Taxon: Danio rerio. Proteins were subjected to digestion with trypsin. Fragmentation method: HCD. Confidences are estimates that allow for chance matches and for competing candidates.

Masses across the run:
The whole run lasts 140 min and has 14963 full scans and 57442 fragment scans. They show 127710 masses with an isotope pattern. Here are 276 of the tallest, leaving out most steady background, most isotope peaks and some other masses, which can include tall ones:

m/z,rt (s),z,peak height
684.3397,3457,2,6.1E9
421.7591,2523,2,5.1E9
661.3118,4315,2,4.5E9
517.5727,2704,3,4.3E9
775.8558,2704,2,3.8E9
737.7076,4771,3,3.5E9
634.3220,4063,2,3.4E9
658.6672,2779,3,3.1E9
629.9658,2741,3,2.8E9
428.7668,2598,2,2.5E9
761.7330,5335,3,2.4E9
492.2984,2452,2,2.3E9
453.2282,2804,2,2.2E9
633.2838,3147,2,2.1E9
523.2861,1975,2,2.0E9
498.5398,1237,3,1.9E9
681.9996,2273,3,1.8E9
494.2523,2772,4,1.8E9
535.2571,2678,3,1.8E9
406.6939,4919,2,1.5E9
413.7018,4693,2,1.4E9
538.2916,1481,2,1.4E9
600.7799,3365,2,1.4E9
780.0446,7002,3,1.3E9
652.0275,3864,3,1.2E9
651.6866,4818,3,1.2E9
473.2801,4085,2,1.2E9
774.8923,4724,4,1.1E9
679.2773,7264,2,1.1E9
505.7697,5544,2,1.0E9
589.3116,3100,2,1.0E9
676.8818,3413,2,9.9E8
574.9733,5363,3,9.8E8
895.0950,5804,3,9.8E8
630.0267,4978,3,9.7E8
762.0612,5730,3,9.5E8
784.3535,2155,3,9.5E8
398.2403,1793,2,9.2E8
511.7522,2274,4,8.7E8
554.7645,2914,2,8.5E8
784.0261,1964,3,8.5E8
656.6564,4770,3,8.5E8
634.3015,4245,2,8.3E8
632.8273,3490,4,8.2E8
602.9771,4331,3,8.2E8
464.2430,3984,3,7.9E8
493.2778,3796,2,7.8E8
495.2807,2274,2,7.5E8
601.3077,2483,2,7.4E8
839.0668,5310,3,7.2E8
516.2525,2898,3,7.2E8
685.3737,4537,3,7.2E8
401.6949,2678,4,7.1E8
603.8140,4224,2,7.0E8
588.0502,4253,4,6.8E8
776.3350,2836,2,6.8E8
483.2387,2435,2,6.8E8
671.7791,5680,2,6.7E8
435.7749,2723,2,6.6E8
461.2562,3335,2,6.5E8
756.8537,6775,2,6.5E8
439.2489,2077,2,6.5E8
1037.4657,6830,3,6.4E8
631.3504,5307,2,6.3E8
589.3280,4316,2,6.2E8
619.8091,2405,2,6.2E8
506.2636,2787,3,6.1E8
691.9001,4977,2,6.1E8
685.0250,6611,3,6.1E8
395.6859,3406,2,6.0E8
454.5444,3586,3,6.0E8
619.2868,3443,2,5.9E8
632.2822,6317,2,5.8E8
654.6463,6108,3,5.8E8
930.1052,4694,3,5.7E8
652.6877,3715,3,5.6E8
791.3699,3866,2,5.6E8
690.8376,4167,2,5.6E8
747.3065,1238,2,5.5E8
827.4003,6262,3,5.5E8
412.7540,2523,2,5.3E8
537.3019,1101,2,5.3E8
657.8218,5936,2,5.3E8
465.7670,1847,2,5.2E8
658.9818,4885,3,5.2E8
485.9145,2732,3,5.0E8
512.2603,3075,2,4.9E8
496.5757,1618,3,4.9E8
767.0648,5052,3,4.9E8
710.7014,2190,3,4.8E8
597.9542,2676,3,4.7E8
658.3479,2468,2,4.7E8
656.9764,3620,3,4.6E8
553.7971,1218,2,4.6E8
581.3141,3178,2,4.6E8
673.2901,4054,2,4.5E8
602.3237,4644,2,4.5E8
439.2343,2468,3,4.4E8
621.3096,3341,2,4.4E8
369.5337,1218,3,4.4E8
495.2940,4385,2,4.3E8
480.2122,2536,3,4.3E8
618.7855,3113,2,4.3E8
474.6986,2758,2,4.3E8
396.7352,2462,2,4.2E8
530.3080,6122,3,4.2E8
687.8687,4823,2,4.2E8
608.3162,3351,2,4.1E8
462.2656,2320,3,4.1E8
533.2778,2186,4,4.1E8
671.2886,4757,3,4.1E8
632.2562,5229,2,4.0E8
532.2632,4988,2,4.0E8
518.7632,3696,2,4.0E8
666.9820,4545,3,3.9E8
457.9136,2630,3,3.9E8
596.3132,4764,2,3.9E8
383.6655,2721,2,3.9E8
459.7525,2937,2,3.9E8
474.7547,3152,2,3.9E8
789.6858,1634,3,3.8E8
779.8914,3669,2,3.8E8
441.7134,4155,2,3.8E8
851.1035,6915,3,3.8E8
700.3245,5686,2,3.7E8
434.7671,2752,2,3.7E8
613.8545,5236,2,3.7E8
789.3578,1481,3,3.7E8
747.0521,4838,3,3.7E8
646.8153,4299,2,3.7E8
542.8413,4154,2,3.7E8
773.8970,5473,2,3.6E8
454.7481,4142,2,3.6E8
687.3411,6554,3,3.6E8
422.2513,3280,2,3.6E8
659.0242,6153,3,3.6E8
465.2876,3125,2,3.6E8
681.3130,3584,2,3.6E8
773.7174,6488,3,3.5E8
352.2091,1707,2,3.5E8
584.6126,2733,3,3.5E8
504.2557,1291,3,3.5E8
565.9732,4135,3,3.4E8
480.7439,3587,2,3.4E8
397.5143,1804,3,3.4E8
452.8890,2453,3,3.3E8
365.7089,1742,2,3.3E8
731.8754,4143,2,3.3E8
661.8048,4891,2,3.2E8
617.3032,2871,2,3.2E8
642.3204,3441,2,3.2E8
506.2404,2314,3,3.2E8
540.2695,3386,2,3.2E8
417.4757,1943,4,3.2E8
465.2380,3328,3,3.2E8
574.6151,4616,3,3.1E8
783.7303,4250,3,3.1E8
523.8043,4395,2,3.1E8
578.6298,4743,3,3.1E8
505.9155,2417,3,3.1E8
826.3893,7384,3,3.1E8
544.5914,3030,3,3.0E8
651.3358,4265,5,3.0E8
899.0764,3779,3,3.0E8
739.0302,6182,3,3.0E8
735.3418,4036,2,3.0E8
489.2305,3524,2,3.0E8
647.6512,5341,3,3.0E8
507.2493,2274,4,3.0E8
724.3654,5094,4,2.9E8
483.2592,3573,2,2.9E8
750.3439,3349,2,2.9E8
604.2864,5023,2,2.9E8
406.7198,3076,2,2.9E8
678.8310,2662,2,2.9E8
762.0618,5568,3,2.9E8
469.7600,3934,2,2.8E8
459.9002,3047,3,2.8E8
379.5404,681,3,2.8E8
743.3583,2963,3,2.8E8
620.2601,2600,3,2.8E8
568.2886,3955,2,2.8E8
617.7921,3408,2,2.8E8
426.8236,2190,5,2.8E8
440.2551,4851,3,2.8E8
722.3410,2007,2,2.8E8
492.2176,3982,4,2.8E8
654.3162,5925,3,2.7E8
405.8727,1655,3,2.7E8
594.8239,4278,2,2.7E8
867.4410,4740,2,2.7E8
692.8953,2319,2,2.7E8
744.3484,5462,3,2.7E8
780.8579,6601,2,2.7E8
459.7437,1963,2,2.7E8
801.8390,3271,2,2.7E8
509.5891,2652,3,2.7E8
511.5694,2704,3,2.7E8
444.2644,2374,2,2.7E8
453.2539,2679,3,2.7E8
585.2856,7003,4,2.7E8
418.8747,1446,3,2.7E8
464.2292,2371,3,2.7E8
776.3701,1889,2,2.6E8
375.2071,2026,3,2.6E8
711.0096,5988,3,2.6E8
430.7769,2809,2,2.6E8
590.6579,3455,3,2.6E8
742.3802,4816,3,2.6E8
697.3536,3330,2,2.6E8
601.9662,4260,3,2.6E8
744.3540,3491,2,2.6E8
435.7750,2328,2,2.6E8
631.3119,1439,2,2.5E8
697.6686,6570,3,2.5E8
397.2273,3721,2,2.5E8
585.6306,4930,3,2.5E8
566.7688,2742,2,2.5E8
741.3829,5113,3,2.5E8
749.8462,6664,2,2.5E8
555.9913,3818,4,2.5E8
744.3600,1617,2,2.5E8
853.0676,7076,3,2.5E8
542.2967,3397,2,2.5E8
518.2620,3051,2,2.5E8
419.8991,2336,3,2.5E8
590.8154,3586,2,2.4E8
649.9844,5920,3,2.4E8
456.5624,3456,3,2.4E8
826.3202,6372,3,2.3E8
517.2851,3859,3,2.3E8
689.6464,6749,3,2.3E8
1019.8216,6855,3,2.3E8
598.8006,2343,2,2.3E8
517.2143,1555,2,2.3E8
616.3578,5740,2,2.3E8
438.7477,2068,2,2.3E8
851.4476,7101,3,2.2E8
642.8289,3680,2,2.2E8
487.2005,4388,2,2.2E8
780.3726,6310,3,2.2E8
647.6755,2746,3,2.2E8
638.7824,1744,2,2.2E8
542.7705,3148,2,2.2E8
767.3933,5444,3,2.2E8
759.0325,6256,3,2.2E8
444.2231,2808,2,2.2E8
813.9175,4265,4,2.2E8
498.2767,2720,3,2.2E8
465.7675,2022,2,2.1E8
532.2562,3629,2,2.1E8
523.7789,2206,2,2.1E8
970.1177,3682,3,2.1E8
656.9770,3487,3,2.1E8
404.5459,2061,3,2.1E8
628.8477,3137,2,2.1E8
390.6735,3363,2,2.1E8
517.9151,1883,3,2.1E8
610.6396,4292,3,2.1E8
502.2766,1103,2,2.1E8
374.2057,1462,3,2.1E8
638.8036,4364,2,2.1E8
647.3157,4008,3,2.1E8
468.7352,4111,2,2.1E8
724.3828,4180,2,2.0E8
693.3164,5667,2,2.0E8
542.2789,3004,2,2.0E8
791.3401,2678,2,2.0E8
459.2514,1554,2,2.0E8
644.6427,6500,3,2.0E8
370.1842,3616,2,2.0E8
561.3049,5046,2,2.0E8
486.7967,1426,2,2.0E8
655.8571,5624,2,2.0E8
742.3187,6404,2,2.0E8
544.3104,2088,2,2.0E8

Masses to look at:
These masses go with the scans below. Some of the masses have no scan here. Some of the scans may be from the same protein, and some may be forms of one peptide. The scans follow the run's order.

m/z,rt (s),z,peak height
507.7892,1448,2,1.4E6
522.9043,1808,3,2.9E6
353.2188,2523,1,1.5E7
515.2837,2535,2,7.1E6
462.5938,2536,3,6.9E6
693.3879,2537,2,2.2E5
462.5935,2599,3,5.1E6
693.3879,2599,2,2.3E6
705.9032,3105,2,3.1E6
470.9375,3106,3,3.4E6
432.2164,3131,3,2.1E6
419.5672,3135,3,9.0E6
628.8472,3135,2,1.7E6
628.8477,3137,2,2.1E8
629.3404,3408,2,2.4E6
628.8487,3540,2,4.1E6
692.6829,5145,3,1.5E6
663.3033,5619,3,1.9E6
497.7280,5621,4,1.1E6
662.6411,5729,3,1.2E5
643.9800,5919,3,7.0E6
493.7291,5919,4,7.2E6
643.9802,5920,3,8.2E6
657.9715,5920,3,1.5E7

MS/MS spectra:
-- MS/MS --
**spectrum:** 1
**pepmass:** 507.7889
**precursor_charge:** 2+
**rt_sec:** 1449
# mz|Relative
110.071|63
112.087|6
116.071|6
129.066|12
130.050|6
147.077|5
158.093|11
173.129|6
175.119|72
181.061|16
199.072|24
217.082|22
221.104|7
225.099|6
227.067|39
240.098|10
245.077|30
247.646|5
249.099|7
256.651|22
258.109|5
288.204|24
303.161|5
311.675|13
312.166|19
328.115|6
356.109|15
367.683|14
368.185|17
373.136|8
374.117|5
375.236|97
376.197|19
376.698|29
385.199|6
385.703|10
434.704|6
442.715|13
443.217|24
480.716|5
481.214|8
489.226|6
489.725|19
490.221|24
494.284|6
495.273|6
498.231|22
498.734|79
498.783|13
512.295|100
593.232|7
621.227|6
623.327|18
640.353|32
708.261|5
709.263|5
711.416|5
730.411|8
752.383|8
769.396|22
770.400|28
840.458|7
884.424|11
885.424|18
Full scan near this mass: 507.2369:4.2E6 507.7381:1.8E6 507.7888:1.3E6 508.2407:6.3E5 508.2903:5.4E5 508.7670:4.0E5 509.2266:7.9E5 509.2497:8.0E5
Call: QRIELAER
Estimated confidence: probable, 90%
Next best: n/a
Fragment matches: 112.087 is R-NH3 immonium; 158.093 is y1-NH3; 175.119 is y1; 498.783 is prec-H2O^2+; 711.416 is b6; 730.411 is y6; 840.458 is b7

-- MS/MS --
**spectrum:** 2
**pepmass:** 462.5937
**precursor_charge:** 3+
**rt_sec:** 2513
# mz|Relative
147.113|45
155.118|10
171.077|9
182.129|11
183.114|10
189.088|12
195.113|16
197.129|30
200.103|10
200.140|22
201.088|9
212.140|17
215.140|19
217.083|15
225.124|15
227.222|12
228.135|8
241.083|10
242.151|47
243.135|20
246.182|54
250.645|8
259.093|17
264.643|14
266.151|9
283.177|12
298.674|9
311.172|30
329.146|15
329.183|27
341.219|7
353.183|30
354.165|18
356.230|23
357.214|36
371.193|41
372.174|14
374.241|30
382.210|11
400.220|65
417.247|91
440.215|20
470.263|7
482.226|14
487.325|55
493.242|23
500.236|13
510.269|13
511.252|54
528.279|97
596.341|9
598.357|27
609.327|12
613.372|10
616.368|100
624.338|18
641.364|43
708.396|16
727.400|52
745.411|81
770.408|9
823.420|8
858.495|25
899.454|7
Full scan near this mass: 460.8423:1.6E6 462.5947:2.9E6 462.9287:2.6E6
Call: KAEAQLQ[+0.9840]ELQVK
Estimated confidence: confident, 99%
Next best: n/a
Fragment matches: 147.113 is y1; 182.129 is b2-H2O; 183.114 is b2-NH3; 200.103 is internal-AQ; 200.140 is b2; 201.088 is internal-AE; 215.140 is internal-LQ[+0.9840]-CO; 228.135 is internal-QV; 241.083 is internal-Q[+0.9840]E-H2O; 242.151 is internal-QL; 243.135 is internal-LQ[+0.9840]; 246.182 is y2; 259.093 is internal-Q[+0.9840]E; 264.643 is b5^2+; 311.172 is b3-H2O; 329.146 is internal-EAQ; 329.183 is b3; 341.219 is internal-LQV; 354.165 is internal-LQ[+0.9840]E-H2O; 356.230 is y3-H2O; 357.214 is y3-NH3; 371.193 is internal-QLQ[+0.9840]; 372.174 is internal-LQ[+0.9840]E; 374.241 is y3; 382.210 is b4-H2O; 400.220 is b4; 470.263 is internal-ELQV; 487.325 is y4; 500.236 is internal-QLQ[+0.9840]E; 510.269 is b5-H2O; 511.252 is b5-NH3; 528.279 is b5; 598.357 is y5-H2O; 613.372 is a6; 616.368 is y5; 624.338 is b6-NH3; 641.364 is b6; 727.400 is y6-H2O; 745.411 is y6; 770.408 is b7; 858.495 is y7; 899.454 is b8

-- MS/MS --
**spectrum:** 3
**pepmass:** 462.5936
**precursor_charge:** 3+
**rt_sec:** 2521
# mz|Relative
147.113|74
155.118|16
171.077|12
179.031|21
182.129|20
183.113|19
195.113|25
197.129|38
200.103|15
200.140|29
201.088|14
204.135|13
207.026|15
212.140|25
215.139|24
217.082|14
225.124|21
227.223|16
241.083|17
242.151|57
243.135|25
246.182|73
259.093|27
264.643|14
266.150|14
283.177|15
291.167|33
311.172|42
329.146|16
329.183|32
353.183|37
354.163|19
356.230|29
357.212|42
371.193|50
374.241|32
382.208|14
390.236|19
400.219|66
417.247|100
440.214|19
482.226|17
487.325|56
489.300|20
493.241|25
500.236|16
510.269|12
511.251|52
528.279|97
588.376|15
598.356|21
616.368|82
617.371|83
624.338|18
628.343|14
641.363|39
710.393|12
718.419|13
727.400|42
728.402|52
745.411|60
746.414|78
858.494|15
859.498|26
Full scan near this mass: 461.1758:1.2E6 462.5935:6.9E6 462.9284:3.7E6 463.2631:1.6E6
The same precursor as scan 2 and at about the same time. The peaks in common include scan 2's b6, y1, y2, y3, y4, y5, y6 and y7.
Call: KAEAQLQ[+0.9840]ELQVK
Estimated confidence: confident, 99%
Next best: n/a
Fragment matches: 147.113 is y1; 182.129 is b2-H2O; 183.113 is b2-NH3; 200.103 is internal-AQ; 200.140 is b2; 201.088 is internal-AE; 215.139 is internal-LQ[+0.9840]-CO; 241.083 is internal-Q[+0.9840]E-H2O; 242.151 is internal-QL; 243.135 is internal-LQ[+0.9840]; 246.182 is y2; 259.093 is internal-Q[+0.9840]E; 264.643 is b5^2+; 311.172 is b3-H2O; 329.146 is internal-EAQ; 329.183 is b3; 356.230 is y3-H2O; 357.212 is y3-NH3; 371.193 is internal-QLQ[+0.9840]; 374.241 is y3; 382.208 is b4-H2O; 400.219 is b4; 487.325 is y4; 500.236 is internal-QLQ[+0.9840]E; 510.269 is b5-H2O; 511.251 is b5-NH3; 528.279 is b5; 598.356 is y5-H2O; 616.368 is y5; 624.338 is b6-NH3; 641.363 is b6; 727.400 is y6-H2O; 745.411 is y6; 858.494 is y7

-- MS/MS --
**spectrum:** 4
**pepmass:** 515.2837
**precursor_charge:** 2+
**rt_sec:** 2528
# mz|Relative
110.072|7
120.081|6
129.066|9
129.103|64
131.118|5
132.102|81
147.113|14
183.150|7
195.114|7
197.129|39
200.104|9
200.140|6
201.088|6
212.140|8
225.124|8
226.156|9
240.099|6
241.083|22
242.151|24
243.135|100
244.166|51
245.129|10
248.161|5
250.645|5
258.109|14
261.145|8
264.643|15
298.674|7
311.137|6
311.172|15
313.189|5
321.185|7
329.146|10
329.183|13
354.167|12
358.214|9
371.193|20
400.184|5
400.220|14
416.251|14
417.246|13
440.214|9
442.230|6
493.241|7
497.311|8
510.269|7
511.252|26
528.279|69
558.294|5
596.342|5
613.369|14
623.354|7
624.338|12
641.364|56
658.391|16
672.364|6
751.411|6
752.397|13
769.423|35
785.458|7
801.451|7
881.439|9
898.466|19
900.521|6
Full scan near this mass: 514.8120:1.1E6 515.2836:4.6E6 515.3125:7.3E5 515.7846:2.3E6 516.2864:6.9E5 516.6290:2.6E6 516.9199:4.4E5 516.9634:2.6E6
Relative to scan 3, the neutral mass is about 356.21 Da lighter. The two peak together, so the shorter may have broken off the longer in the ion source. Recurring here: scan 3's b2, b3, b4, b5, b5^2+ and b6.
Call: KAEAQLQEL
Estimated confidence: confident, 99%
Next best: n/a
Fragment matches: 132.102 is y1; 200.104 is internal-AQ; 200.140 is b2; 201.088 is internal-AE; 240.099 is internal-QE-H2O; 242.151 is internal-QL; 243.135 is y2-H2O; 258.109 is internal-QE; 261.145 is y2; 264.643 is b5^2+; 311.137 is internal-EAQ-H2O; 311.172 is b3-H2O; 313.189 is internal-AQL; 321.185 is b6^2+; 329.146 is internal-EAQ; 329.183 is b3; 371.193 is y3-H2O; 400.184 is internal-AEAQ; 400.220 is b4; 442.230 is internal-EAQL; 510.269 is b5-H2O; 511.252 is b5-NH3; 528.279 is b5; 613.369 is a6; 623.354 is b6-H2O; 624.338 is b6-NH3; 641.364 is b6; 751.411 is b7-H2O; 752.397 is b7-NH3; 769.423 is b7; 881.439 is b8-NH3; 898.466 is b8

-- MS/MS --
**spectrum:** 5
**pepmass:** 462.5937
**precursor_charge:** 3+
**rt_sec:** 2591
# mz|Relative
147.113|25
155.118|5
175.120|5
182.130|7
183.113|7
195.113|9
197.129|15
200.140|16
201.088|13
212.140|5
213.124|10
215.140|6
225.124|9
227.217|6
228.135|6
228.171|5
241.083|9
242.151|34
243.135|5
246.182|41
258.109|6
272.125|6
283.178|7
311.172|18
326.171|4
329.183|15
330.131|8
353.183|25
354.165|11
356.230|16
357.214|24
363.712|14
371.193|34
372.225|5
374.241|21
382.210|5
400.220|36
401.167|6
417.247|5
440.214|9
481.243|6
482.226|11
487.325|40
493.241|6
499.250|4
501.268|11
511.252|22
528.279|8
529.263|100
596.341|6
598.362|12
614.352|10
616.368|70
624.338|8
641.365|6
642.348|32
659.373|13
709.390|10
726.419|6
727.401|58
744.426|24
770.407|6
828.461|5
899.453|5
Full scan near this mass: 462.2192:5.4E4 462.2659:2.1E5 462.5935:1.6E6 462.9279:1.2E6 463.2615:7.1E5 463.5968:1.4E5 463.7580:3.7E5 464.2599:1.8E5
Same precursor as scan 2. A modification may sit on another residue here, which would move the fragments between the two sites. Shared peaks include that scan's b4, b7, b8, y1, y2, y3, y4 and y5.
Call: KAEAQ[+0.9840]LQELQVK
Estimated confidence: confident, 99%
Next best: n/a
Fragment matches: 147.113 is y1; 182.130 is b2-H2O; 183.113 is b2-NH3; 200.140 is b2; 201.088 is internal-AE; 215.140 is internal-Q[+0.9840]L-CO; 228.135 is internal-QV; 228.171 is y2-H2O; 242.151 is internal-LQ; 243.135 is internal-Q[+0.9840]L; 246.182 is y2; 258.109 is internal-QE; 272.125 is internal-AEA; 311.172 is b3-H2O; 329.183 is b3; 330.131 is internal-EAQ[+0.9840]; 356.230 is y3-H2O; 357.214 is y3-NH3; 363.712 is y6-H2O^2+; 371.193 is internal-Q[+0.9840]LQ; 372.225 is a4; 374.241 is y3; 382.210 is b4-H2O; 400.220 is b4; 401.167 is internal-AEAQ[+0.9840]; 487.325 is y4; 499.250 is internal-QELQ; 501.268 is a5; 511.252 is b5-H2O; 529.263 is b5; 598.362 is y5-H2O; 614.352 is a6; 616.368 is y5; 624.338 is b6-H2O; 642.348 is b6; 726.419 is y6-H2O; 727.401 is y6-NH3; 744.426 is y6; 770.407 is b7; 899.453 is b8

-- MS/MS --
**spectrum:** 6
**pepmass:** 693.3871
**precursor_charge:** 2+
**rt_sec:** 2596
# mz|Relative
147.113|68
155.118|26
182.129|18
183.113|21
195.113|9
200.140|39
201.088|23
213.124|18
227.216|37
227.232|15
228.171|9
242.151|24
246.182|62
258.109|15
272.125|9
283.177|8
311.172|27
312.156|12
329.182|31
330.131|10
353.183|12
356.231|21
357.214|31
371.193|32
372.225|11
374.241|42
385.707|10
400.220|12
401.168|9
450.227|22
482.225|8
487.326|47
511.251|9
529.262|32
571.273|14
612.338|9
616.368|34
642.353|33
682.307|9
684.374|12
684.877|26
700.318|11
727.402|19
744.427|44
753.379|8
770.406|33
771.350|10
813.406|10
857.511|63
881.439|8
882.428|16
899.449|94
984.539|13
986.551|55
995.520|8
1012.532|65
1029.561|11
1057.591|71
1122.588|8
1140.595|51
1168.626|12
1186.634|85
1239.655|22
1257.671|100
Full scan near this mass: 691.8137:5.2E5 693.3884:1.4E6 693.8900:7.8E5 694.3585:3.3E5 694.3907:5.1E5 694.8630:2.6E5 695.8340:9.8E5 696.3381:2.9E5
Same neutral mass as scan 2, at another charge. A modification may sit on another residue here, which would move the fragments between the two sites. Recurring here: that scan's b4, b7, b8, y1, y2, y3, y4 and y5.
Call: KAEAQ[+0.9840]LQELQVK
Estimated confidence: confident, 99%
Next best: n/a
Fragment matches: 147.113 is y1; 182.129 is b2-H2O; 183.113 is b2-NH3; 200.140 is b2; 201.088 is internal-AE; 228.171 is y2-H2O; 242.151 is internal-LQ; 246.182 is y2; 258.109 is internal-QE; 272.125 is internal-AEA; 311.172 is b3-H2O; 312.156 is b3-NH3; 329.182 is b3; 330.131 is internal-EAQ[+0.9840]; 356.231 is y3-H2O; 357.214 is y3-NH3; 371.193 is internal-Q[+0.9840]LQ; 372.225 is a4; 374.241 is y3; 385.707 is b7^2+; 400.220 is b4; 401.168 is internal-AEAQ[+0.9840]; 450.227 is b8^2+; 487.326 is y4; 511.251 is b5-H2O; 529.262 is b5; 616.368 is y5; 642.353 is b6; 684.877 is prec-NH3^2+; 727.402 is y6-NH3; 744.427 is y6; 753.379 is b7-NH3; 770.406 is b7; 857.511 is y7; 881.439 is b8-H2O; 882.428 is b8-NH3; 899.449 is b8; 984.539 is a9; 986.551 is y8; 1012.532 is b9; 1057.591 is y9; 1122.588 is b10-H2O; 1140.595 is b10; 1168.626 is y10-H2O; 1186.634 is y10; 1239.655 is b11; 1257.671 is y11

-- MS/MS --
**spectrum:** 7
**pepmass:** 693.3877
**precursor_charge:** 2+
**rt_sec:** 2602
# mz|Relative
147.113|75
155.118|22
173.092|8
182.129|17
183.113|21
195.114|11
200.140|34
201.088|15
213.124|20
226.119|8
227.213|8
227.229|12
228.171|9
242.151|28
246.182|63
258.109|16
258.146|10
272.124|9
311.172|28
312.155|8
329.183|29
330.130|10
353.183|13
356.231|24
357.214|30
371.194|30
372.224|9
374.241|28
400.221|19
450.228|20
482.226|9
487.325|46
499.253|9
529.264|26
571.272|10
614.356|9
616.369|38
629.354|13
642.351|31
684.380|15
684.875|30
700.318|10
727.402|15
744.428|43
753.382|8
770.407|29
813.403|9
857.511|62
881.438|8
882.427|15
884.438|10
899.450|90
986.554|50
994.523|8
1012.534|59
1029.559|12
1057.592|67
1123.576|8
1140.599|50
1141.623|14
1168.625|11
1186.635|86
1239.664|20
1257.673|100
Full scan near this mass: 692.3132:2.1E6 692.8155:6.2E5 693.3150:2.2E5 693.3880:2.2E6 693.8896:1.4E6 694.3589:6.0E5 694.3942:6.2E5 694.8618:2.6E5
Same precursor as scan 6 and at about the same time. Recurring here: that scan's y4, y5, y6, y7, y8, y9, y10 and y11.
Call: KAEAQ[+0.9840]LQELQVK
Estimated confidence: confident, 99%
Next best: n/a
Fragment matches: 147.113 is y1; 173.092 is internal-AE-CO; 182.129 is b2-H2O; 183.113 is b2-NH3; 200.140 is b2; 201.088 is internal-AE; 228.171 is y2-H2O; 242.151 is internal-LQ; 246.182 is y2; 258.109 is internal-QE; 272.124 is internal-AEA; 311.172 is b3-H2O; 312.155 is b3-NH3; 329.183 is b3; 330.130 is internal-EAQ[+0.9840]; 356.231 is y3-H2O; 357.214 is y3-NH3; 371.194 is internal-Q[+0.9840]LQ; 372.224 is a4; 374.241 is y3; 400.221 is b4; 450.228 is b8^2+; 487.325 is y4; 499.253 is internal-QELQ; 529.264 is b5; 614.356 is a6; 616.369 is y5; 642.351 is b6; 684.380 is prec-H2O^2+; 684.875 is prec-NH3^2+; 727.402 is y6-NH3; 744.428 is y6; 753.382 is b7-NH3; 770.407 is b7; 857.511 is y7; 881.438 is b8-H2O; 882.427 is b8-NH3; 899.450 is b8; 986.554 is y8; 994.523 is b9-H2O; 1012.534 is b9; 1057.592 is y9; 1123.576 is b10-NH3; 1140.599 is b10; 1168.625 is y10-H2O; 1186.635 is y10; 1239.664 is b11; 1257.673 is y11

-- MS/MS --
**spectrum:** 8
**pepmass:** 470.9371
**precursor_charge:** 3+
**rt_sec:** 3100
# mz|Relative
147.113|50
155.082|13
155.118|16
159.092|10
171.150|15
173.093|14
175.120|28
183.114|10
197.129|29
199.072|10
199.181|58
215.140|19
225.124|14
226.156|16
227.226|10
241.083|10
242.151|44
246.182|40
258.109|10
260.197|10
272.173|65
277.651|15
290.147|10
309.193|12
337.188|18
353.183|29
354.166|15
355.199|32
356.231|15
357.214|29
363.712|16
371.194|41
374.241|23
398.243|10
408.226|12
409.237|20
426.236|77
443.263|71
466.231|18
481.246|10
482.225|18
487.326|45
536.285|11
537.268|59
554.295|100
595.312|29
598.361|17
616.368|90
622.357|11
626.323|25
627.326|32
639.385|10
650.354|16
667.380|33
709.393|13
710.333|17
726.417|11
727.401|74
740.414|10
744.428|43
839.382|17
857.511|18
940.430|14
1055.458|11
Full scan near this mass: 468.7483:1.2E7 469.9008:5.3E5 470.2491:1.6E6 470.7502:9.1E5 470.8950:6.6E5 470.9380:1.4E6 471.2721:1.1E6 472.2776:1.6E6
Relative to scan 7, the neutral mass is about 25.03 Da heavier. The peaks in common include scan 7's y1, y2, y3, y4, y5, y6 and y7. Shifted by that mass: scan 7's b5 to 554.295, b6 to 667.380.
Call: [+26.0157]-KAEAQLQELQVK
Estimated confidence: probable, 90%
Next best: n/a
Fragment matches: 147.113 is y1; 155.118 is b1; 226.156 is b2; 242.151 is internal-QL; 246.182 is y2; 258.109 is internal-QE; 277.651 is b5^2+; 337.188 is b3-H2O; 353.183 is internal-LQE-H2O; 355.199 is b3; 356.231 is y3-H2O; 357.214 is y3-NH3; 363.712 is y6-H2O^2+; 371.194 is internal-LQE; 374.241 is y3; 398.243 is a4; 408.226 is b4-H2O; 426.236 is b4; 487.326 is y4; 536.285 is b5-H2O; 537.268 is b5-NH3; 554.295 is b5; 598.361 is y5-H2O; 616.368 is y5; 639.385 is a6; 650.354 is b6-NH3; 667.380 is b6; 726.417 is y6-H2O; 727.401 is y6-NH3; 744.428 is y6; 857.511 is y7

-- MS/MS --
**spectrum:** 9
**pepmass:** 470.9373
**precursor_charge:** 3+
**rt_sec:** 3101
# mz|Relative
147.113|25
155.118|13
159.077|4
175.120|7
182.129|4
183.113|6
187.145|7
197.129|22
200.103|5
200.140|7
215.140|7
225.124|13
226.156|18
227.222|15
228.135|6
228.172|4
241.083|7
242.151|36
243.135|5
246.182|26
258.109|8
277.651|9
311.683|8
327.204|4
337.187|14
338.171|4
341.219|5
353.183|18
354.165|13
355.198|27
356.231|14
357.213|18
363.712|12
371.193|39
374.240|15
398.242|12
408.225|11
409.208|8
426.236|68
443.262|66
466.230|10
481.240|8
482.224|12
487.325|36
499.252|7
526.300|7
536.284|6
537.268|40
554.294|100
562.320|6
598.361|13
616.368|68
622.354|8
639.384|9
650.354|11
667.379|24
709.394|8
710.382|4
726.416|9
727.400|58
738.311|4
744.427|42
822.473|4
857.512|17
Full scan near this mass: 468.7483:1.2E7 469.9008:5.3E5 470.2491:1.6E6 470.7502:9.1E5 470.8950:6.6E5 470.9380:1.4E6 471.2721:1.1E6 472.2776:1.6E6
Same precursor as scan 8 and at about the same time. Recurring here: scan 8's b6, y1, y2, y3, y4, y5, y6 and y7.
Call: [+26.0157]-KAEAQLQELQVK
Estimated confidence: probable, 90%
Next best: n/a
Fragment matches: 147.113 is y1; 155.118 is b1; 200.103 is internal-AQ; 200.140 is internal-QV-CO; 215.140 is internal-EL-CO; 225.124 is internal-EL-H2O; 226.156 is b2; 228.135 is internal-QV; 228.172 is y2-H2O; 242.151 is internal-QL; 243.135 is internal-EL; 246.182 is y2; 258.109 is internal-QE; 277.651 is b5^2+; 327.204 is a3; 337.187 is b3-H2O; 338.171 is b3-NH3; 341.219 is internal-LQV; 353.183 is internal-LQE-H2O; 355.198 is b3; 356.231 is y3-H2O; 357.213 is y3-NH3; 363.712 is y6-H2O^2+; 371.193 is internal-LQE; 374.240 is y3; 398.242 is a4; 408.225 is b4-H2O; 409.208 is b4-NH3; 426.236 is b4; 487.325 is y4; 499.252 is internal-QLQE; 526.300 is a5; 536.284 is b5-H2O; 537.268 is b5-NH3; 554.294 is b5; 598.361 is y5-H2O; 616.368 is y5; 639.384 is a6; 650.354 is b6-NH3; 667.379 is b6; 726.416 is y6-H2O; 727.400 is y6-NH3; 744.427 is y6; 857.512 is y7

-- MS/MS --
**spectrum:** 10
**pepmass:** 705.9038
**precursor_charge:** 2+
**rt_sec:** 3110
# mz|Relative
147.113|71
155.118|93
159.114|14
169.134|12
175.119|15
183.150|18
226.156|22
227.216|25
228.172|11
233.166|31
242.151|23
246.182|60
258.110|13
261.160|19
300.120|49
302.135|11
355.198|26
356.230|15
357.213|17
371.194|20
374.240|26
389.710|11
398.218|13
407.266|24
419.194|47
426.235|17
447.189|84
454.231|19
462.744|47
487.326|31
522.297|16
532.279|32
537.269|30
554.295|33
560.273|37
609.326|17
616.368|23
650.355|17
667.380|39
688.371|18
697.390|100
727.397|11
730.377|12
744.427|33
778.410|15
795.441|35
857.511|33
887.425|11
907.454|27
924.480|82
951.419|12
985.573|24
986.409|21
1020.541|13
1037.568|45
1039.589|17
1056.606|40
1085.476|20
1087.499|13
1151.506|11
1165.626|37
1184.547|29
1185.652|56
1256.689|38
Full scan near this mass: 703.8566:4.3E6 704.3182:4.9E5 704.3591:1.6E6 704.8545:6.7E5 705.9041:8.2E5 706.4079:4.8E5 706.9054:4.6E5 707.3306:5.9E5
Same neutral mass as scan 9, at another charge and at about the same time. Shared peaks include scan 9's b6, y1, y2, y3, y4, y5, y6 and y7.
Call: [+26.0157]-KAEAQLQELQVK
Estimated confidence: probable, 90%
Next best: n/a
Fragment matches: 147.113 is y1; 155.118 is b1; 226.156 is b2; 228.172 is y2-H2O; 242.151 is internal-QL; 246.182 is y2; 258.110 is internal-QE; 355.198 is b3; 356.230 is y3-H2O; 357.213 is y3-NH3; 371.194 is internal-LQE; 374.240 is y3; 389.710 is b7-NH3^2+; 426.235 is b4; 454.231 is b8-NH3^2+; 462.744 is b8^2+; 487.326 is y4; 537.269 is b5-NH3; 554.295 is b5; 616.368 is y5; 650.355 is b6-NH3; 667.380 is b6; 697.390 is prec-NH3^2+; 727.397 is y6-NH3; 744.427 is y6; 778.410 is b7-NH3; 795.441 is b7; 857.511 is y7; 907.454 is b8-NH3; 924.480 is b8; 985.573 is y8; 1020.541 is b9-NH3; 1037.568 is b9; 1039.589 is y9-NH3; 1056.606 is y9; 1165.626 is b10; 1185.652 is y10; 1256.689 is y11

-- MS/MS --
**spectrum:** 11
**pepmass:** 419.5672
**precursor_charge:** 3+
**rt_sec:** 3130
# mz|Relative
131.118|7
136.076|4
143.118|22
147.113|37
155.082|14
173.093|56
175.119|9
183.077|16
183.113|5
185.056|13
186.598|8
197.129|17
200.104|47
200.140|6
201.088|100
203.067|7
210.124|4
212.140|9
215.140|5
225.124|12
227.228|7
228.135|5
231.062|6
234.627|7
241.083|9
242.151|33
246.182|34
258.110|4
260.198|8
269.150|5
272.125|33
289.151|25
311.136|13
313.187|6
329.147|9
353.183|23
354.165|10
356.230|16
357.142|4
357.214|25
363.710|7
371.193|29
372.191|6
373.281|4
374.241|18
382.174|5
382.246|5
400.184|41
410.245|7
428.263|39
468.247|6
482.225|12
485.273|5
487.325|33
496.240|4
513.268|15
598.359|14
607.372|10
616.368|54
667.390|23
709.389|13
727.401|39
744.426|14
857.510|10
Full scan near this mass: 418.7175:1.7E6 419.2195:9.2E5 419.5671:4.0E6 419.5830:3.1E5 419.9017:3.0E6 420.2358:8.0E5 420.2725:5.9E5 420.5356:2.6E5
Compared with scan 3, the neutral mass is about 129.08 Da lighter. The peaks in common include scan 3's y1, y2, y3, y4 and y5.
Call: AEAQLQELQVK
Estimated confidence: confident, 99%
Next best: n/a
Fragment matches: 147.113 is y1; 173.093 is a2; 183.077 is b2-H2O; 200.104 is internal-AQ; 200.140 is internal-QV-CO; 201.088 is b2; 228.135 is internal-QV; 242.151 is internal-QL; 246.182 is y2; 258.110 is internal-QE; 272.125 is b3; 311.136 is internal-EAQ-H2O; 313.187 is internal-AQL; 329.147 is internal-EAQ; 353.183 is internal-LQE-H2O; 356.230 is y3-H2O; 357.214 is y3-NH3; 363.710 is y6-H2O^2+; 371.193 is internal-LQE; 372.191 is a4; 374.241 is y3; 382.174 is b4-H2O; 400.184 is b4; 485.273 is a5; 487.325 is y4; 496.240 is b5-NH3; 513.268 is b5; 598.359 is y5-H2O; 616.368 is y5; 727.401 is y6-NH3; 744.426 is y6; 857.510 is y7

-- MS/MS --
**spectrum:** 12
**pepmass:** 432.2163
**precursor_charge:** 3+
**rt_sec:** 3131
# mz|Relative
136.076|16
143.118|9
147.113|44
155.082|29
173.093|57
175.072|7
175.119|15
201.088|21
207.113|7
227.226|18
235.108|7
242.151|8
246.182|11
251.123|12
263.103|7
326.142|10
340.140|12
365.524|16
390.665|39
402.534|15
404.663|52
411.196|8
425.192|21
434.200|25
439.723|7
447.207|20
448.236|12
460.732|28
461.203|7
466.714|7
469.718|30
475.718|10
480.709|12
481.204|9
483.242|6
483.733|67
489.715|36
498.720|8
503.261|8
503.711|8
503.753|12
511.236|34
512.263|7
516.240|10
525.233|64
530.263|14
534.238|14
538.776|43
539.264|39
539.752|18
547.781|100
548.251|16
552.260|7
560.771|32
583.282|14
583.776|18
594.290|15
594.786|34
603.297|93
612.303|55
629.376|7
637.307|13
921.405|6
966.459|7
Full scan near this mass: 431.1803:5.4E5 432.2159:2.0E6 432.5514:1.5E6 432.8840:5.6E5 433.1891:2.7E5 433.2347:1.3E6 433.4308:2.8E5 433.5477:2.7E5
Relative to scan 11, this peptide measures about 37.95 Da heavier. The peaks in common include scan 11's b2, y1 and y2.
Call: AEAQLQELQVK with a calcium ion in place of two protons (+37.947 Da); the site is not settled
Estimated confidence: probable, 90%
Next best: n/a
Fragment matches: 147.113 is y1; 173.093 is a2; 201.088 is b2; 246.182 is y2; 365.524 is y9^3+; 439.723 is y7-NH3^2+; 448.236 is y7^2+; 503.261 is y8-H2O^2+; 503.753 is y8-NH3^2+; 512.263 is y8^2+; 538.776 is y9-H2O^2+; 539.264 is y9-NH3^2+; 547.781 is y9^2+; 603.297 is y10-H2O^2+; 612.303 is y10^2+; 921.405 is b8

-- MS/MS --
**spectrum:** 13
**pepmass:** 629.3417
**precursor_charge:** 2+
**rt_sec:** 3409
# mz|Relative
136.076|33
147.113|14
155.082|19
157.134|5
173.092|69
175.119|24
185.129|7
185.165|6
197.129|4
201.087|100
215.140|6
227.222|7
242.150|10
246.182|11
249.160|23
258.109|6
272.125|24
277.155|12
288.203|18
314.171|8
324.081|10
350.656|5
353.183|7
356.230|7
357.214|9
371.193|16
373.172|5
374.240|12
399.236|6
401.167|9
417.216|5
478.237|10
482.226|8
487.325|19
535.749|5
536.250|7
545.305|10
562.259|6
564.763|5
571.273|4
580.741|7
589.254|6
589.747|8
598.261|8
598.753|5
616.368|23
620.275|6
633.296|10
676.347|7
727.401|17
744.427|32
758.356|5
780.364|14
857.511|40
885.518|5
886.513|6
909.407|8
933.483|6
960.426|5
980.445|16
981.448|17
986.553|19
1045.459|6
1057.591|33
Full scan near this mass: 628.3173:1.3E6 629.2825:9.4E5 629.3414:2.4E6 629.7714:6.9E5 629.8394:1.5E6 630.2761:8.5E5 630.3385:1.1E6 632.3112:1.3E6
Against scan 11, this peptide measures about 0.99 Da heavier. Shared peaks include scan 11's b3, y1, y2, y3, y4, y5, y6 and y7. Moved by the same mass: that scan's b4 to 401.167.
Call: AEAQ[+0.9840]LQELQVK
Estimated confidence: confident, 99%
Next best: n/a
Fragment matches: 147.113 is y1; 173.092 is a2; 201.087 is b2; 242.150 is internal-LQ; 246.182 is y2; 258.109 is internal-QE; 272.125 is b3; 314.171 is internal-AQ[+0.9840]L; 356.230 is y3-H2O; 357.214 is y3-NH3; 371.193 is internal-Q[+0.9840]LQ; 373.172 is a4; 374.240 is y3; 401.167 is b4; 487.325 is y4; 616.368 is y5; 727.401 is y6-NH3; 744.427 is y6; 857.511 is y7; 986.553 is y8; 1057.591 is y9

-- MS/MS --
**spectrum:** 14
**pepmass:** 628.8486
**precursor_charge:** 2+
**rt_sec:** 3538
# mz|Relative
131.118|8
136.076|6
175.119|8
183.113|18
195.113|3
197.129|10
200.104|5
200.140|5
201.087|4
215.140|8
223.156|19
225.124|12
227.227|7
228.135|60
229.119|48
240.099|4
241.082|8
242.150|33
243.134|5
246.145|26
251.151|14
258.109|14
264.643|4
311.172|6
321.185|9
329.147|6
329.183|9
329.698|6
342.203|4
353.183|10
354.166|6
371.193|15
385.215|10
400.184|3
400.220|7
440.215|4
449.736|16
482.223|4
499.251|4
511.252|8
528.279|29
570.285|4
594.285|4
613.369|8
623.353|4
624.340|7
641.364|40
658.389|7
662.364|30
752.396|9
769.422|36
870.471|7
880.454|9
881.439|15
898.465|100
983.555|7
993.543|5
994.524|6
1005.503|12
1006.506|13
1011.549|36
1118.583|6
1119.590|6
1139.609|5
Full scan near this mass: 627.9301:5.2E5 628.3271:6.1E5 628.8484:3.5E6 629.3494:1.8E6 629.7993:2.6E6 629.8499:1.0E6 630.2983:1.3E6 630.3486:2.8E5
Compared with scan 4, the neutral mass is about 227.13 Da heavier. The peaks in common include scan 4's b3, b4, b5, b5^2+, b6, b6^2+, b7 and b8.
Call: KAEAQLQELQV
Estimated confidence: confident, 99%
Next best: n/a
Fragment matches: 183.113 is b2-NH3; 200.104 is internal-AQ; 200.140 is b2; 201.087 is internal-AE; 215.140 is internal-EL-CO; 225.124 is internal-EL-H2O; 228.135 is y2-H2O; 229.119 is y2-NH3; 240.099 is internal-QE-H2O; 242.150 is internal-QL; 243.134 is internal-EL; 246.145 is y2; 258.109 is internal-QE; 264.643 is b5^2+; 311.172 is b3-H2O; 321.185 is b6^2+; 329.147 is internal-EAQ; 329.183 is b3; 342.203 is y3-NH3; 353.183 is internal-LQE-H2O; 371.193 is internal-LQE; 385.215 is b7^2+; 400.184 is internal-AEAQ; 400.220 is b4; 449.736 is b8^2+; 499.251 is internal-QLQE; 511.252 is b5-NH3; 528.279 is b5; 613.369 is a6; 623.353 is b6-H2O; 624.340 is b6-NH3; 641.364 is b6; 752.396 is b7-NH3; 769.422 is b7; 870.471 is a8; 880.454 is b8-H2O; 881.439 is b8-NH3; 898.465 is b8; 983.555 is a9; 993.543 is b9-H2O; 994.524 is b9-NH3; 1011.549 is b9; 1139.609 is b10

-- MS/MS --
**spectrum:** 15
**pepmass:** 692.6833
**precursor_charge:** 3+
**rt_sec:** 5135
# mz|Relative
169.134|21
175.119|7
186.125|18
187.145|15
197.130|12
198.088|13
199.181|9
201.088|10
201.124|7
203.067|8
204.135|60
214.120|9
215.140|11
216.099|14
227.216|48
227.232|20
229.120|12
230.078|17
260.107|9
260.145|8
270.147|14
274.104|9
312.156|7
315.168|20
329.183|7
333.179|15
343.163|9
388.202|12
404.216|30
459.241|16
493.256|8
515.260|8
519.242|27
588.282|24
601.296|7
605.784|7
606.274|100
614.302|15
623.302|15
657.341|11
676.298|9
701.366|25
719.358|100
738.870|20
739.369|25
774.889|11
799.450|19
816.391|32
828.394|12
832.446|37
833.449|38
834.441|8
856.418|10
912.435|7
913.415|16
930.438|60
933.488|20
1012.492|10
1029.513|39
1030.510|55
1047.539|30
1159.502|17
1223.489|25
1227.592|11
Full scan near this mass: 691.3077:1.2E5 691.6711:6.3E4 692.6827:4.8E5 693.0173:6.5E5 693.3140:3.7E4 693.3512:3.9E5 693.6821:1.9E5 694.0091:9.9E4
Call: KMQAELDNVNTLLSDAEGK
Estimated confidence: confident, 99%
Next best: n/a
Fragment matches: 186.125 is y2-H2O; 187.145 is internal-TL-CO; 197.130 is internal-TL-H2O; 198.088 is internal-NT-H2O; 201.088 is internal-AE; 201.124 is internal-LS; 203.067 is internal-SD; 204.135 is y2; 214.120 is internal-NV; 215.140 is internal-TL; 216.099 is internal-NT; 229.120 is internal-LD; 230.078 is internal-DN; 260.107 is internal-MQ; 260.145 is b2; 274.104 is internal-SDA; 315.168 is y3-H2O; 329.183 is internal-NTL; 333.179 is y3; 343.163 is internal-LDN; 388.202 is b3; 404.216 is y4; 459.241 is b4; 515.260 is b9^2+; 519.242 is y5; 588.282 is b5; 606.274 is y6; 701.366 is b6; 719.358 is y7; 816.391 is b7; 828.394 is b15-NH3^2+; 832.446 is y8; 833.449 is y8 M+1; 912.435 is b8-H2O; 913.415 is b8-NH3; 930.438 is b8; 933.488 is y9; 1012.492 is b9-NH3; 1029.513 is b9; 1030.510 is y10-NH3; 1047.539 is y10

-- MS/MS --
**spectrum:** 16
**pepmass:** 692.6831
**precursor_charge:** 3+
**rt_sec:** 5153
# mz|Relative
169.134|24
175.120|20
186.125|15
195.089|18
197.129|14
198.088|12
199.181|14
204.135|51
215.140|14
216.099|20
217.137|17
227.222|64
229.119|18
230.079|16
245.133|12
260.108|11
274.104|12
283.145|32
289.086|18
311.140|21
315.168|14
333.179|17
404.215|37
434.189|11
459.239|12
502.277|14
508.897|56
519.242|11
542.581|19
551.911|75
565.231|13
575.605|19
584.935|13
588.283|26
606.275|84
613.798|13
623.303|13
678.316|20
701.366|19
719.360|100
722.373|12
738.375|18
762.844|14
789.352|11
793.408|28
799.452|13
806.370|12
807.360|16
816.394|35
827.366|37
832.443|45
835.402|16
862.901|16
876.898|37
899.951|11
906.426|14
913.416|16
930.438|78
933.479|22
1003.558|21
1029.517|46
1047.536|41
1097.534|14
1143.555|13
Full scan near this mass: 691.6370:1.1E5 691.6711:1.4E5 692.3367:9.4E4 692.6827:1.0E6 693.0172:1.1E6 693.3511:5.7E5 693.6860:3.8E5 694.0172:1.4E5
The same precursor as scan 15 and at about the same time. The peaks in common include scan 15's y2, y3, y4, y5, y6, y7, y8 and y10.
Call: KMQAELDNVNTLLSDAEGK
Estimated confidence: confident, 99%
Next best: n/a
Fragment matches: 186.125 is y2-H2O; 197.129 is internal-TL-H2O; 198.088 is internal-NT-H2O; 204.135 is y2; 215.140 is internal-TL; 216.099 is internal-NT; 229.119 is internal-LD; 230.079 is internal-DN; 260.108 is internal-MQ; 274.104 is internal-SDA; 315.168 is y3-H2O; 333.179 is y3; 404.215 is y4; 459.239 is b4; 519.242 is y5; 588.283 is b5; 606.275 is y6; 613.798 is b11-H2O^2+; 701.366 is b6; 719.360 is y7; 816.394 is b7; 832.443 is y8; 899.951 is y17-H2O^2+; 913.416 is b8-NH3; 930.438 is b8; 1047.536 is y10; 1143.555 is b10

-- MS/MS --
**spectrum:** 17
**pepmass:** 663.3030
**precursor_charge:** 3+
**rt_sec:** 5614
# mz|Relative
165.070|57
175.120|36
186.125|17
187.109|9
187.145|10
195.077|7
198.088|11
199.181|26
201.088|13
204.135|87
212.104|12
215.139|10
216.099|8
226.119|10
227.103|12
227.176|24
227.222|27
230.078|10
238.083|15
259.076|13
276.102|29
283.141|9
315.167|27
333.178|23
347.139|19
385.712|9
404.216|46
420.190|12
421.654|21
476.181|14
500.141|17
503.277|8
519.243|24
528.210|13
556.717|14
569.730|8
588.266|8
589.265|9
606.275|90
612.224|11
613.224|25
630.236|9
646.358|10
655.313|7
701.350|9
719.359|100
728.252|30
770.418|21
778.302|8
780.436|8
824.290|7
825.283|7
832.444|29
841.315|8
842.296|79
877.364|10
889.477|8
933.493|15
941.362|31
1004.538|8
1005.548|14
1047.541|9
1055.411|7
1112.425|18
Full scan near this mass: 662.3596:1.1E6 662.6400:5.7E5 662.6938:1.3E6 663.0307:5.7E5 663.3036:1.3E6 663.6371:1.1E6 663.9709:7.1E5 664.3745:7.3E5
Against scan 16, this peptide measures about 88.14 Da lighter. Shared peaks include that scan's y2, y3, y4, y5, y6, y7, y8 and y10. Shifted by that mass: that scan's b5 to 500.141 (b4 here), b6 to 613.224 (b5 here), b7 to 728.252 (b6 here), b8 to 842.296 (b7 here), b10 to 1055.411 (b9 here).
Call: M[+15.9949]QAELDNVNTLLSDAEGK with an aluminium ion in place of three protons (+23.958 Da); the site is not settled
Estimated confidence: probable, 90%
Next best: n/a
Fragment matches: 186.125 is y2-H2O; 187.109 is y2-NH3; 187.145 is internal-TL-CO; 198.088 is internal-NT-H2O; 199.181 is internal-LL-CO; 201.088 is internal-AE; 204.135 is y2; 212.104 is b2-CH4SO; 215.139 is internal-TL; 216.099 is internal-NT; 227.176 is internal-LL; 230.078 is internal-DN; 259.076 is b2-NH3; 276.102 is b2; 283.141 is b3-CH4SO; 315.167 is y3-H2O; 333.178 is y3; 347.139 is b3; 404.216 is y4; 500.141 is b4; 519.243 is y5; 588.266 is y6-H2O; 606.275 is y6; 613.224 is b5; 701.350 is y7-H2O; 719.359 is y7; 728.252 is b6; 778.302 is b7-CH4SO; 824.290 is b7-H2O; 832.444 is y8; 842.296 is b7; 877.364 is b8-CH4SO; 933.493 is y9; 941.362 is b8; 1047.541 is y10; 1055.411 is b9

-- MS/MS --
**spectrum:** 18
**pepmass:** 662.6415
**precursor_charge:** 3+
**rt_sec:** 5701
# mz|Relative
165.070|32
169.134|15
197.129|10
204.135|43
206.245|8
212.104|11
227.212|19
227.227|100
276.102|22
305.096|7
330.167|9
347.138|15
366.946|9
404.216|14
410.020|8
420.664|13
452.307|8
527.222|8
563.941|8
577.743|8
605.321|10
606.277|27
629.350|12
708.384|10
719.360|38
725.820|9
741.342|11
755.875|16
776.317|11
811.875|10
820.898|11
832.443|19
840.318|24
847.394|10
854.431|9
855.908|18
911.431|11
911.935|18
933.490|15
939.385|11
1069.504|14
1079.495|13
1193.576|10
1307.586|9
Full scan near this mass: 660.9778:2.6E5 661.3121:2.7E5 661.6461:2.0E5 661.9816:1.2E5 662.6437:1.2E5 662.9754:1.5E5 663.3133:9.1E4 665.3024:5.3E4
Relative to scan 17, the neutral mass is about 1.98 Da lighter. Shared peaks include that scan's b2, b3, y2, y4, y6, y7, y8 and y9. Shifted by that mass: that scan's b7 to 840.318, b8 to 939.385.
Call: M[+15.9949]QAELDNVNTLLSDAEGK + a sodium ion in place of a proton (+21.982 Da) (site open)
Estimated confidence: probable, 90%
Next best: n/a
Fragment matches: 204.135 is y2; 212.104 is b2-CH4SO; 276.102 is b2; 347.138 is b3; 404.216 is y4; 606.277 is y6; 719.360 is y7; 755.875 is y14^2+; 776.317 is b7-CH4SO; 811.875 is y15-NH3^2+; 832.443 is y8; 840.318 is b7; 847.394 is y16-NH3^2+; 855.908 is y16^2+; 911.431 is y17-NH3^2+; 911.935 is y17-NH3^2+ M+1; 933.490 is y9; 939.385 is b8

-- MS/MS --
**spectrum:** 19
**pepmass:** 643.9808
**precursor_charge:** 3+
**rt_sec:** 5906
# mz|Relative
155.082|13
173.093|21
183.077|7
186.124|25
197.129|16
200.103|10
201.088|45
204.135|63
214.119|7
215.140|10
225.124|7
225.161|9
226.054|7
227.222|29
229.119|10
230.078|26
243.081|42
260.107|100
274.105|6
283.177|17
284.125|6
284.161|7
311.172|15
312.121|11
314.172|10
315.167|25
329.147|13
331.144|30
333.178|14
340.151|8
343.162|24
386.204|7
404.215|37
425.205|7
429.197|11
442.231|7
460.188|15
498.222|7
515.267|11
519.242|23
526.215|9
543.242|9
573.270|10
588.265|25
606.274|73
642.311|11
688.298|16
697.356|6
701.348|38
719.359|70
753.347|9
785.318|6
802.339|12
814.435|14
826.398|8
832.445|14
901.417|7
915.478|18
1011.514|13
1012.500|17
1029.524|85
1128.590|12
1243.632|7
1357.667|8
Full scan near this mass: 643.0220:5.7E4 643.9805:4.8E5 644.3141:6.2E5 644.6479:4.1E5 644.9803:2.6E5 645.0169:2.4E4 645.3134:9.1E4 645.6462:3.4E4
Call: not identified

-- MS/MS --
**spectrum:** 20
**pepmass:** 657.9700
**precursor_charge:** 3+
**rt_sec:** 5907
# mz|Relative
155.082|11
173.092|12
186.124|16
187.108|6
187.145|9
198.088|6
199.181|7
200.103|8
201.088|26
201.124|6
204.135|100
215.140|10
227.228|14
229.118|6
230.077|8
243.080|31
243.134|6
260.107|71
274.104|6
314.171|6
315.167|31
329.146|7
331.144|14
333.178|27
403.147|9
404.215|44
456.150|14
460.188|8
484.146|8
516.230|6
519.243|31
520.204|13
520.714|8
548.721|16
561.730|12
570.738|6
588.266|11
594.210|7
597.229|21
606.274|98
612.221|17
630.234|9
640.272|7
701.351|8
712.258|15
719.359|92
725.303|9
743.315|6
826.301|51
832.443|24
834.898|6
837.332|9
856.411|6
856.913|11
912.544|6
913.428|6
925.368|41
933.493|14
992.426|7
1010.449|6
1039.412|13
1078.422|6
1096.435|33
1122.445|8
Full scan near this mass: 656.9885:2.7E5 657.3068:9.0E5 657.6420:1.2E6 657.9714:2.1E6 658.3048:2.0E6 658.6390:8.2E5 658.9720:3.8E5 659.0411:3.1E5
Compared with scan 17, the neutral mass is about 16.00 Da lighter. The peaks in common include scan 17's y2, y3, y4, y5, y6, y7, y8 and y9. Moved by the same mass: scan 17's b2 to 260.107, b3 to 331.144, b4 to 484.146, b5 to 597.229, b6 to 712.258.
Call: MQAELDNVNTLLSDAEGK with an aluminium ion in place of three protons (+23.958 Da) (unlocalised)
Estimated confidence: probable, 90%
Next best: n/a
Fragment matches: 173.092 is internal-AE-CO; 186.124 is y2-H2O; 187.108 is y2-NH3; 187.145 is internal-TL-CO; 200.103 is internal-QA; 201.088 is internal-AE; 201.124 is internal-LS; 204.135 is y2; 215.140 is internal-TL; 229.118 is internal-LD; 230.077 is internal-DN; 243.080 is b2-NH3; 260.107 is b2; 274.104 is internal-SDA; 315.167 is y3-H2O; 329.146 is internal-DNV; 331.144 is b3; 333.178 is y3; 403.147 is internal-SDAE; 404.215 is y4; 456.150 is a4; 484.146 is b4; 519.243 is y5; 588.266 is y6-H2O; 597.229 is b5; 606.274 is y6; 701.351 is y7-H2O; 712.258 is b6; 719.359 is y7; 826.301 is b7; 832.443 is y8; 925.368 is b8; 933.493 is y9; 1039.412 is b9; 1122.445 is b10-H2O

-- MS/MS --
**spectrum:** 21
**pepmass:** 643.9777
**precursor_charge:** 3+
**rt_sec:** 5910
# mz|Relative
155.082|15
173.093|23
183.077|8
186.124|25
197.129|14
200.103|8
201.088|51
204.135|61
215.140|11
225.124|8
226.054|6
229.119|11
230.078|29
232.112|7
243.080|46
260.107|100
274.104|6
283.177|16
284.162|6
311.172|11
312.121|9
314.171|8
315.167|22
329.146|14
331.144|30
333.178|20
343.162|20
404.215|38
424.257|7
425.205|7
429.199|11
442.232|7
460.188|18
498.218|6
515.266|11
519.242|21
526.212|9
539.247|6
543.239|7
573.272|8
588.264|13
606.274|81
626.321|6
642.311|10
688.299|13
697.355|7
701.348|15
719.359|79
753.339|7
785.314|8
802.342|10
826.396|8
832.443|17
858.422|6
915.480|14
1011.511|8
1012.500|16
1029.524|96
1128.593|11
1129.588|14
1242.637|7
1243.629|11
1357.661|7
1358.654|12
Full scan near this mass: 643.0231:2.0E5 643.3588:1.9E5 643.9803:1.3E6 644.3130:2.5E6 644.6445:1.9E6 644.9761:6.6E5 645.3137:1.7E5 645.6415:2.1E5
Relative to scan 20, the neutral mass is about 41.98 Da lighter. The peaks in common include that scan's b3, y2, y3, y4, y5, y6, y7 and y8.
Call: MQAELDNVNT[-18.0106]LLSDAEGK
Estimated confidence: probable, 90%
Next best: n/a
Fragment matches: 173.093 is internal-AE-CO; 183.077 is internal-AE-H2O; 186.124 is y2-H2O; 197.129 is internal-T[-18.0106]L; 200.103 is internal-QA; 201.088 is internal-AE; 204.135 is y2; 229.119 is internal-LD; 230.078 is internal-DN; 232.112 is a2; 243.080 is b2-NH3; 260.107 is b2; 274.104 is internal-SDA; 311.172 is internal-NT[-18.0106]L; 314.171 is internal-AEL; 315.167 is y3-H2O; 329.146 is internal-QAE; 331.144 is b3; 333.178 is y3; 343.162 is internal-LDN; 404.215 is y4; 424.257 is internal-NT[-18.0106]LL; 429.199 is internal-AELD; 442.232 is internal-QAEL; 460.188 is b4; 515.266 is y10^2+; 519.242 is y5; 573.272 is b5; 588.264 is y6-H2O; 606.274 is y6; 688.299 is b6; 701.348 is y7-H2O; 719.359 is y7; 785.314 is b7-NH3; 802.342 is b7; 832.443 is y8; 915.480 is y9; 1011.511 is y10-H2O; 1012.500 is y10-NH3; 1029.524 is y10; 1128.593 is y11; 1129.588 is y11 M+1; 1242.637 is y12; 1357.661 is y13

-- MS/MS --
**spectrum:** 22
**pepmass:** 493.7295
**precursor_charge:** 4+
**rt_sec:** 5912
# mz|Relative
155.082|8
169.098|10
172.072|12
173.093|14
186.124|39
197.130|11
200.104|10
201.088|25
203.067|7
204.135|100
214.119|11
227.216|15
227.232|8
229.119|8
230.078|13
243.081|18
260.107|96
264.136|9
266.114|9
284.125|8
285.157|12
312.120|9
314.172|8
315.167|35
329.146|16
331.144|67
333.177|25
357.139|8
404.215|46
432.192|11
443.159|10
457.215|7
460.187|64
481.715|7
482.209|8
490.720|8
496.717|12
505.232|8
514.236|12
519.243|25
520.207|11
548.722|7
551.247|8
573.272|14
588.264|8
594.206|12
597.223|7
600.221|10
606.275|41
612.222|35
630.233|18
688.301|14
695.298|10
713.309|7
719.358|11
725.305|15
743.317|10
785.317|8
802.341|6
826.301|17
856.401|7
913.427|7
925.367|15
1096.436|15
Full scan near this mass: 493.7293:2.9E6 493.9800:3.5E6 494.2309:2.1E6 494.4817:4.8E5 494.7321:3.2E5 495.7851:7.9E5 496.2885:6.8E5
Same neutral mass as scan 20, at another charge and at about the same time. A modification may sit on another residue here, which would move the fragments between the two sites. Recurring here: scan 20's b7, b8, y2, y3, y4, y5, y6 and y7.
Call: MQAELDNVNTLLSDAEGK + an aluminium ion in place of three protons (+23.958 Da) (site open)
Estimated confidence: probable, 90%
Next best: n/a
Fragment matches: 173.093 is internal-AE-CO; 186.124 is y2-H2O; 200.104 is internal-QA; 201.088 is internal-AE; 203.067 is internal-SD; 204.135 is y2; 214.119 is internal-NV; 243.081 is b2-NH3; 260.107 is b2; 314.172 is internal-AEL; 315.167 is y3-H2O; 329.146 is internal-QAE; 331.144 is b3; 333.177 is y3; 404.215 is y4; 432.192 is a4; 443.159 is b4-NH3; 460.187 is b4; 519.243 is y5; 573.272 is b5; 588.264 is y6-H2O; 606.275 is y6; 719.358 is y7; 826.301 is b7; 925.367 is b8

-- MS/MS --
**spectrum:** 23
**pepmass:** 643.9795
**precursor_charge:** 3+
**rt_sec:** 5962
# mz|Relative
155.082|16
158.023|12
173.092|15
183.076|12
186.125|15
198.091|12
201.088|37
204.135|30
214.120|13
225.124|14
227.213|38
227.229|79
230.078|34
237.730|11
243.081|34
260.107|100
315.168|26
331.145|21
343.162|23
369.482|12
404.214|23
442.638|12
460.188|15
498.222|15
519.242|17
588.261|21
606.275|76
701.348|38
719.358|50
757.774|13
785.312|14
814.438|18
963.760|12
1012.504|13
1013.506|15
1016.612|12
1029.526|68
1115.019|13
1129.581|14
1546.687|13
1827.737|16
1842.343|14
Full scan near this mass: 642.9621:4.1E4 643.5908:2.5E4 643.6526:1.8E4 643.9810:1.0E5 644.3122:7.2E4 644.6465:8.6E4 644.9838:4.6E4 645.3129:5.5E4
Call: unidentified

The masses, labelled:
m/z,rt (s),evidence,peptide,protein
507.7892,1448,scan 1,QRIELAER,myh9b
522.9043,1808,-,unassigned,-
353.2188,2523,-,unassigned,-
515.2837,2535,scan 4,KAEAQLQEL,myh9b
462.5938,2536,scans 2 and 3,KAEAQLQ[+0.9840]ELQVK,myh9b
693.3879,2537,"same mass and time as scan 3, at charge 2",KAEAQLQ[+0.9840]ELQVK,myh9b
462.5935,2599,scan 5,KAEAQ[+0.9840]LQELQVK,myh9b
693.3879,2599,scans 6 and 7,KAEAQ[+0.9840]LQELQVK,myh9b
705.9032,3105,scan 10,[+26.0157]-KAEAQLQELQVK,myh9b
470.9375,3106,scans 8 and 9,[+26.0157]-KAEAQLQELQVK,myh9b
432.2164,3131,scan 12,AEAQLQELQVK + a calcium ion in place of two protons (+37.947 Da) (site open),myh9b
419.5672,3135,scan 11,AEAQLQELQVK,myh9b
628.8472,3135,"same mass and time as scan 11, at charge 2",AEAQLQELQVK,myh9b
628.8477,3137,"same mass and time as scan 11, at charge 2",AEAQLQELQVK,myh9b
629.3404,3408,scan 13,AEAQ[+0.9840]LQELQVK,myh9b
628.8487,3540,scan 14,KAEAQLQELQV,myh9b
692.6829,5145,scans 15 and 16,KMQAELDNVNTLLSDAEGK,myh9b
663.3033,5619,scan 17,M[+15.9949]QAELDNVNTLLSDAEGK + an aluminium ion in place of three protons (+23.958 Da) (site open),myh9b
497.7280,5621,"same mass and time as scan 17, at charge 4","M[+15.9949]QAELDNVNTLLSDAEGK and an aluminium ion in place of three protons (+23.958 Da), position not fixed by the fragments",myh9b
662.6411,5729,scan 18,"M[+15.9949]QAELDNVNTLLSDAEGK and a sodium ion in place of a proton (+21.982 Da), position not fixed by the fragments",myh9b
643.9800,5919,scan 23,unassigned,-
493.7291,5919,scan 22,"MQAELDNVNTLLSDAEGK plus an aluminium ion in place of three protons (+23.958 Da), site not determined",myh9b
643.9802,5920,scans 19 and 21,MQAELDNVNT[-18.0106]LLSDAEGK,myh9b
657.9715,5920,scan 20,"MQAELDNVNTLLSDAEGK, carrying an aluminium ion in place of three protons (+23.958 Da) at an undetermined site",myh9b

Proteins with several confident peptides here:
- Scans 1, 2, 3, 4, 5, 6, 7, 8, 9, 10, 11, 12, 13, 14, 15, 16, 17, 18, 20, 21 and 22: 7 peptides of Myosin-9 isoform X1 (myh9b, A0AC58J082). These scans cover residues 1252-1263, 1270-1277 and 1280-1298 of its 1960 residues.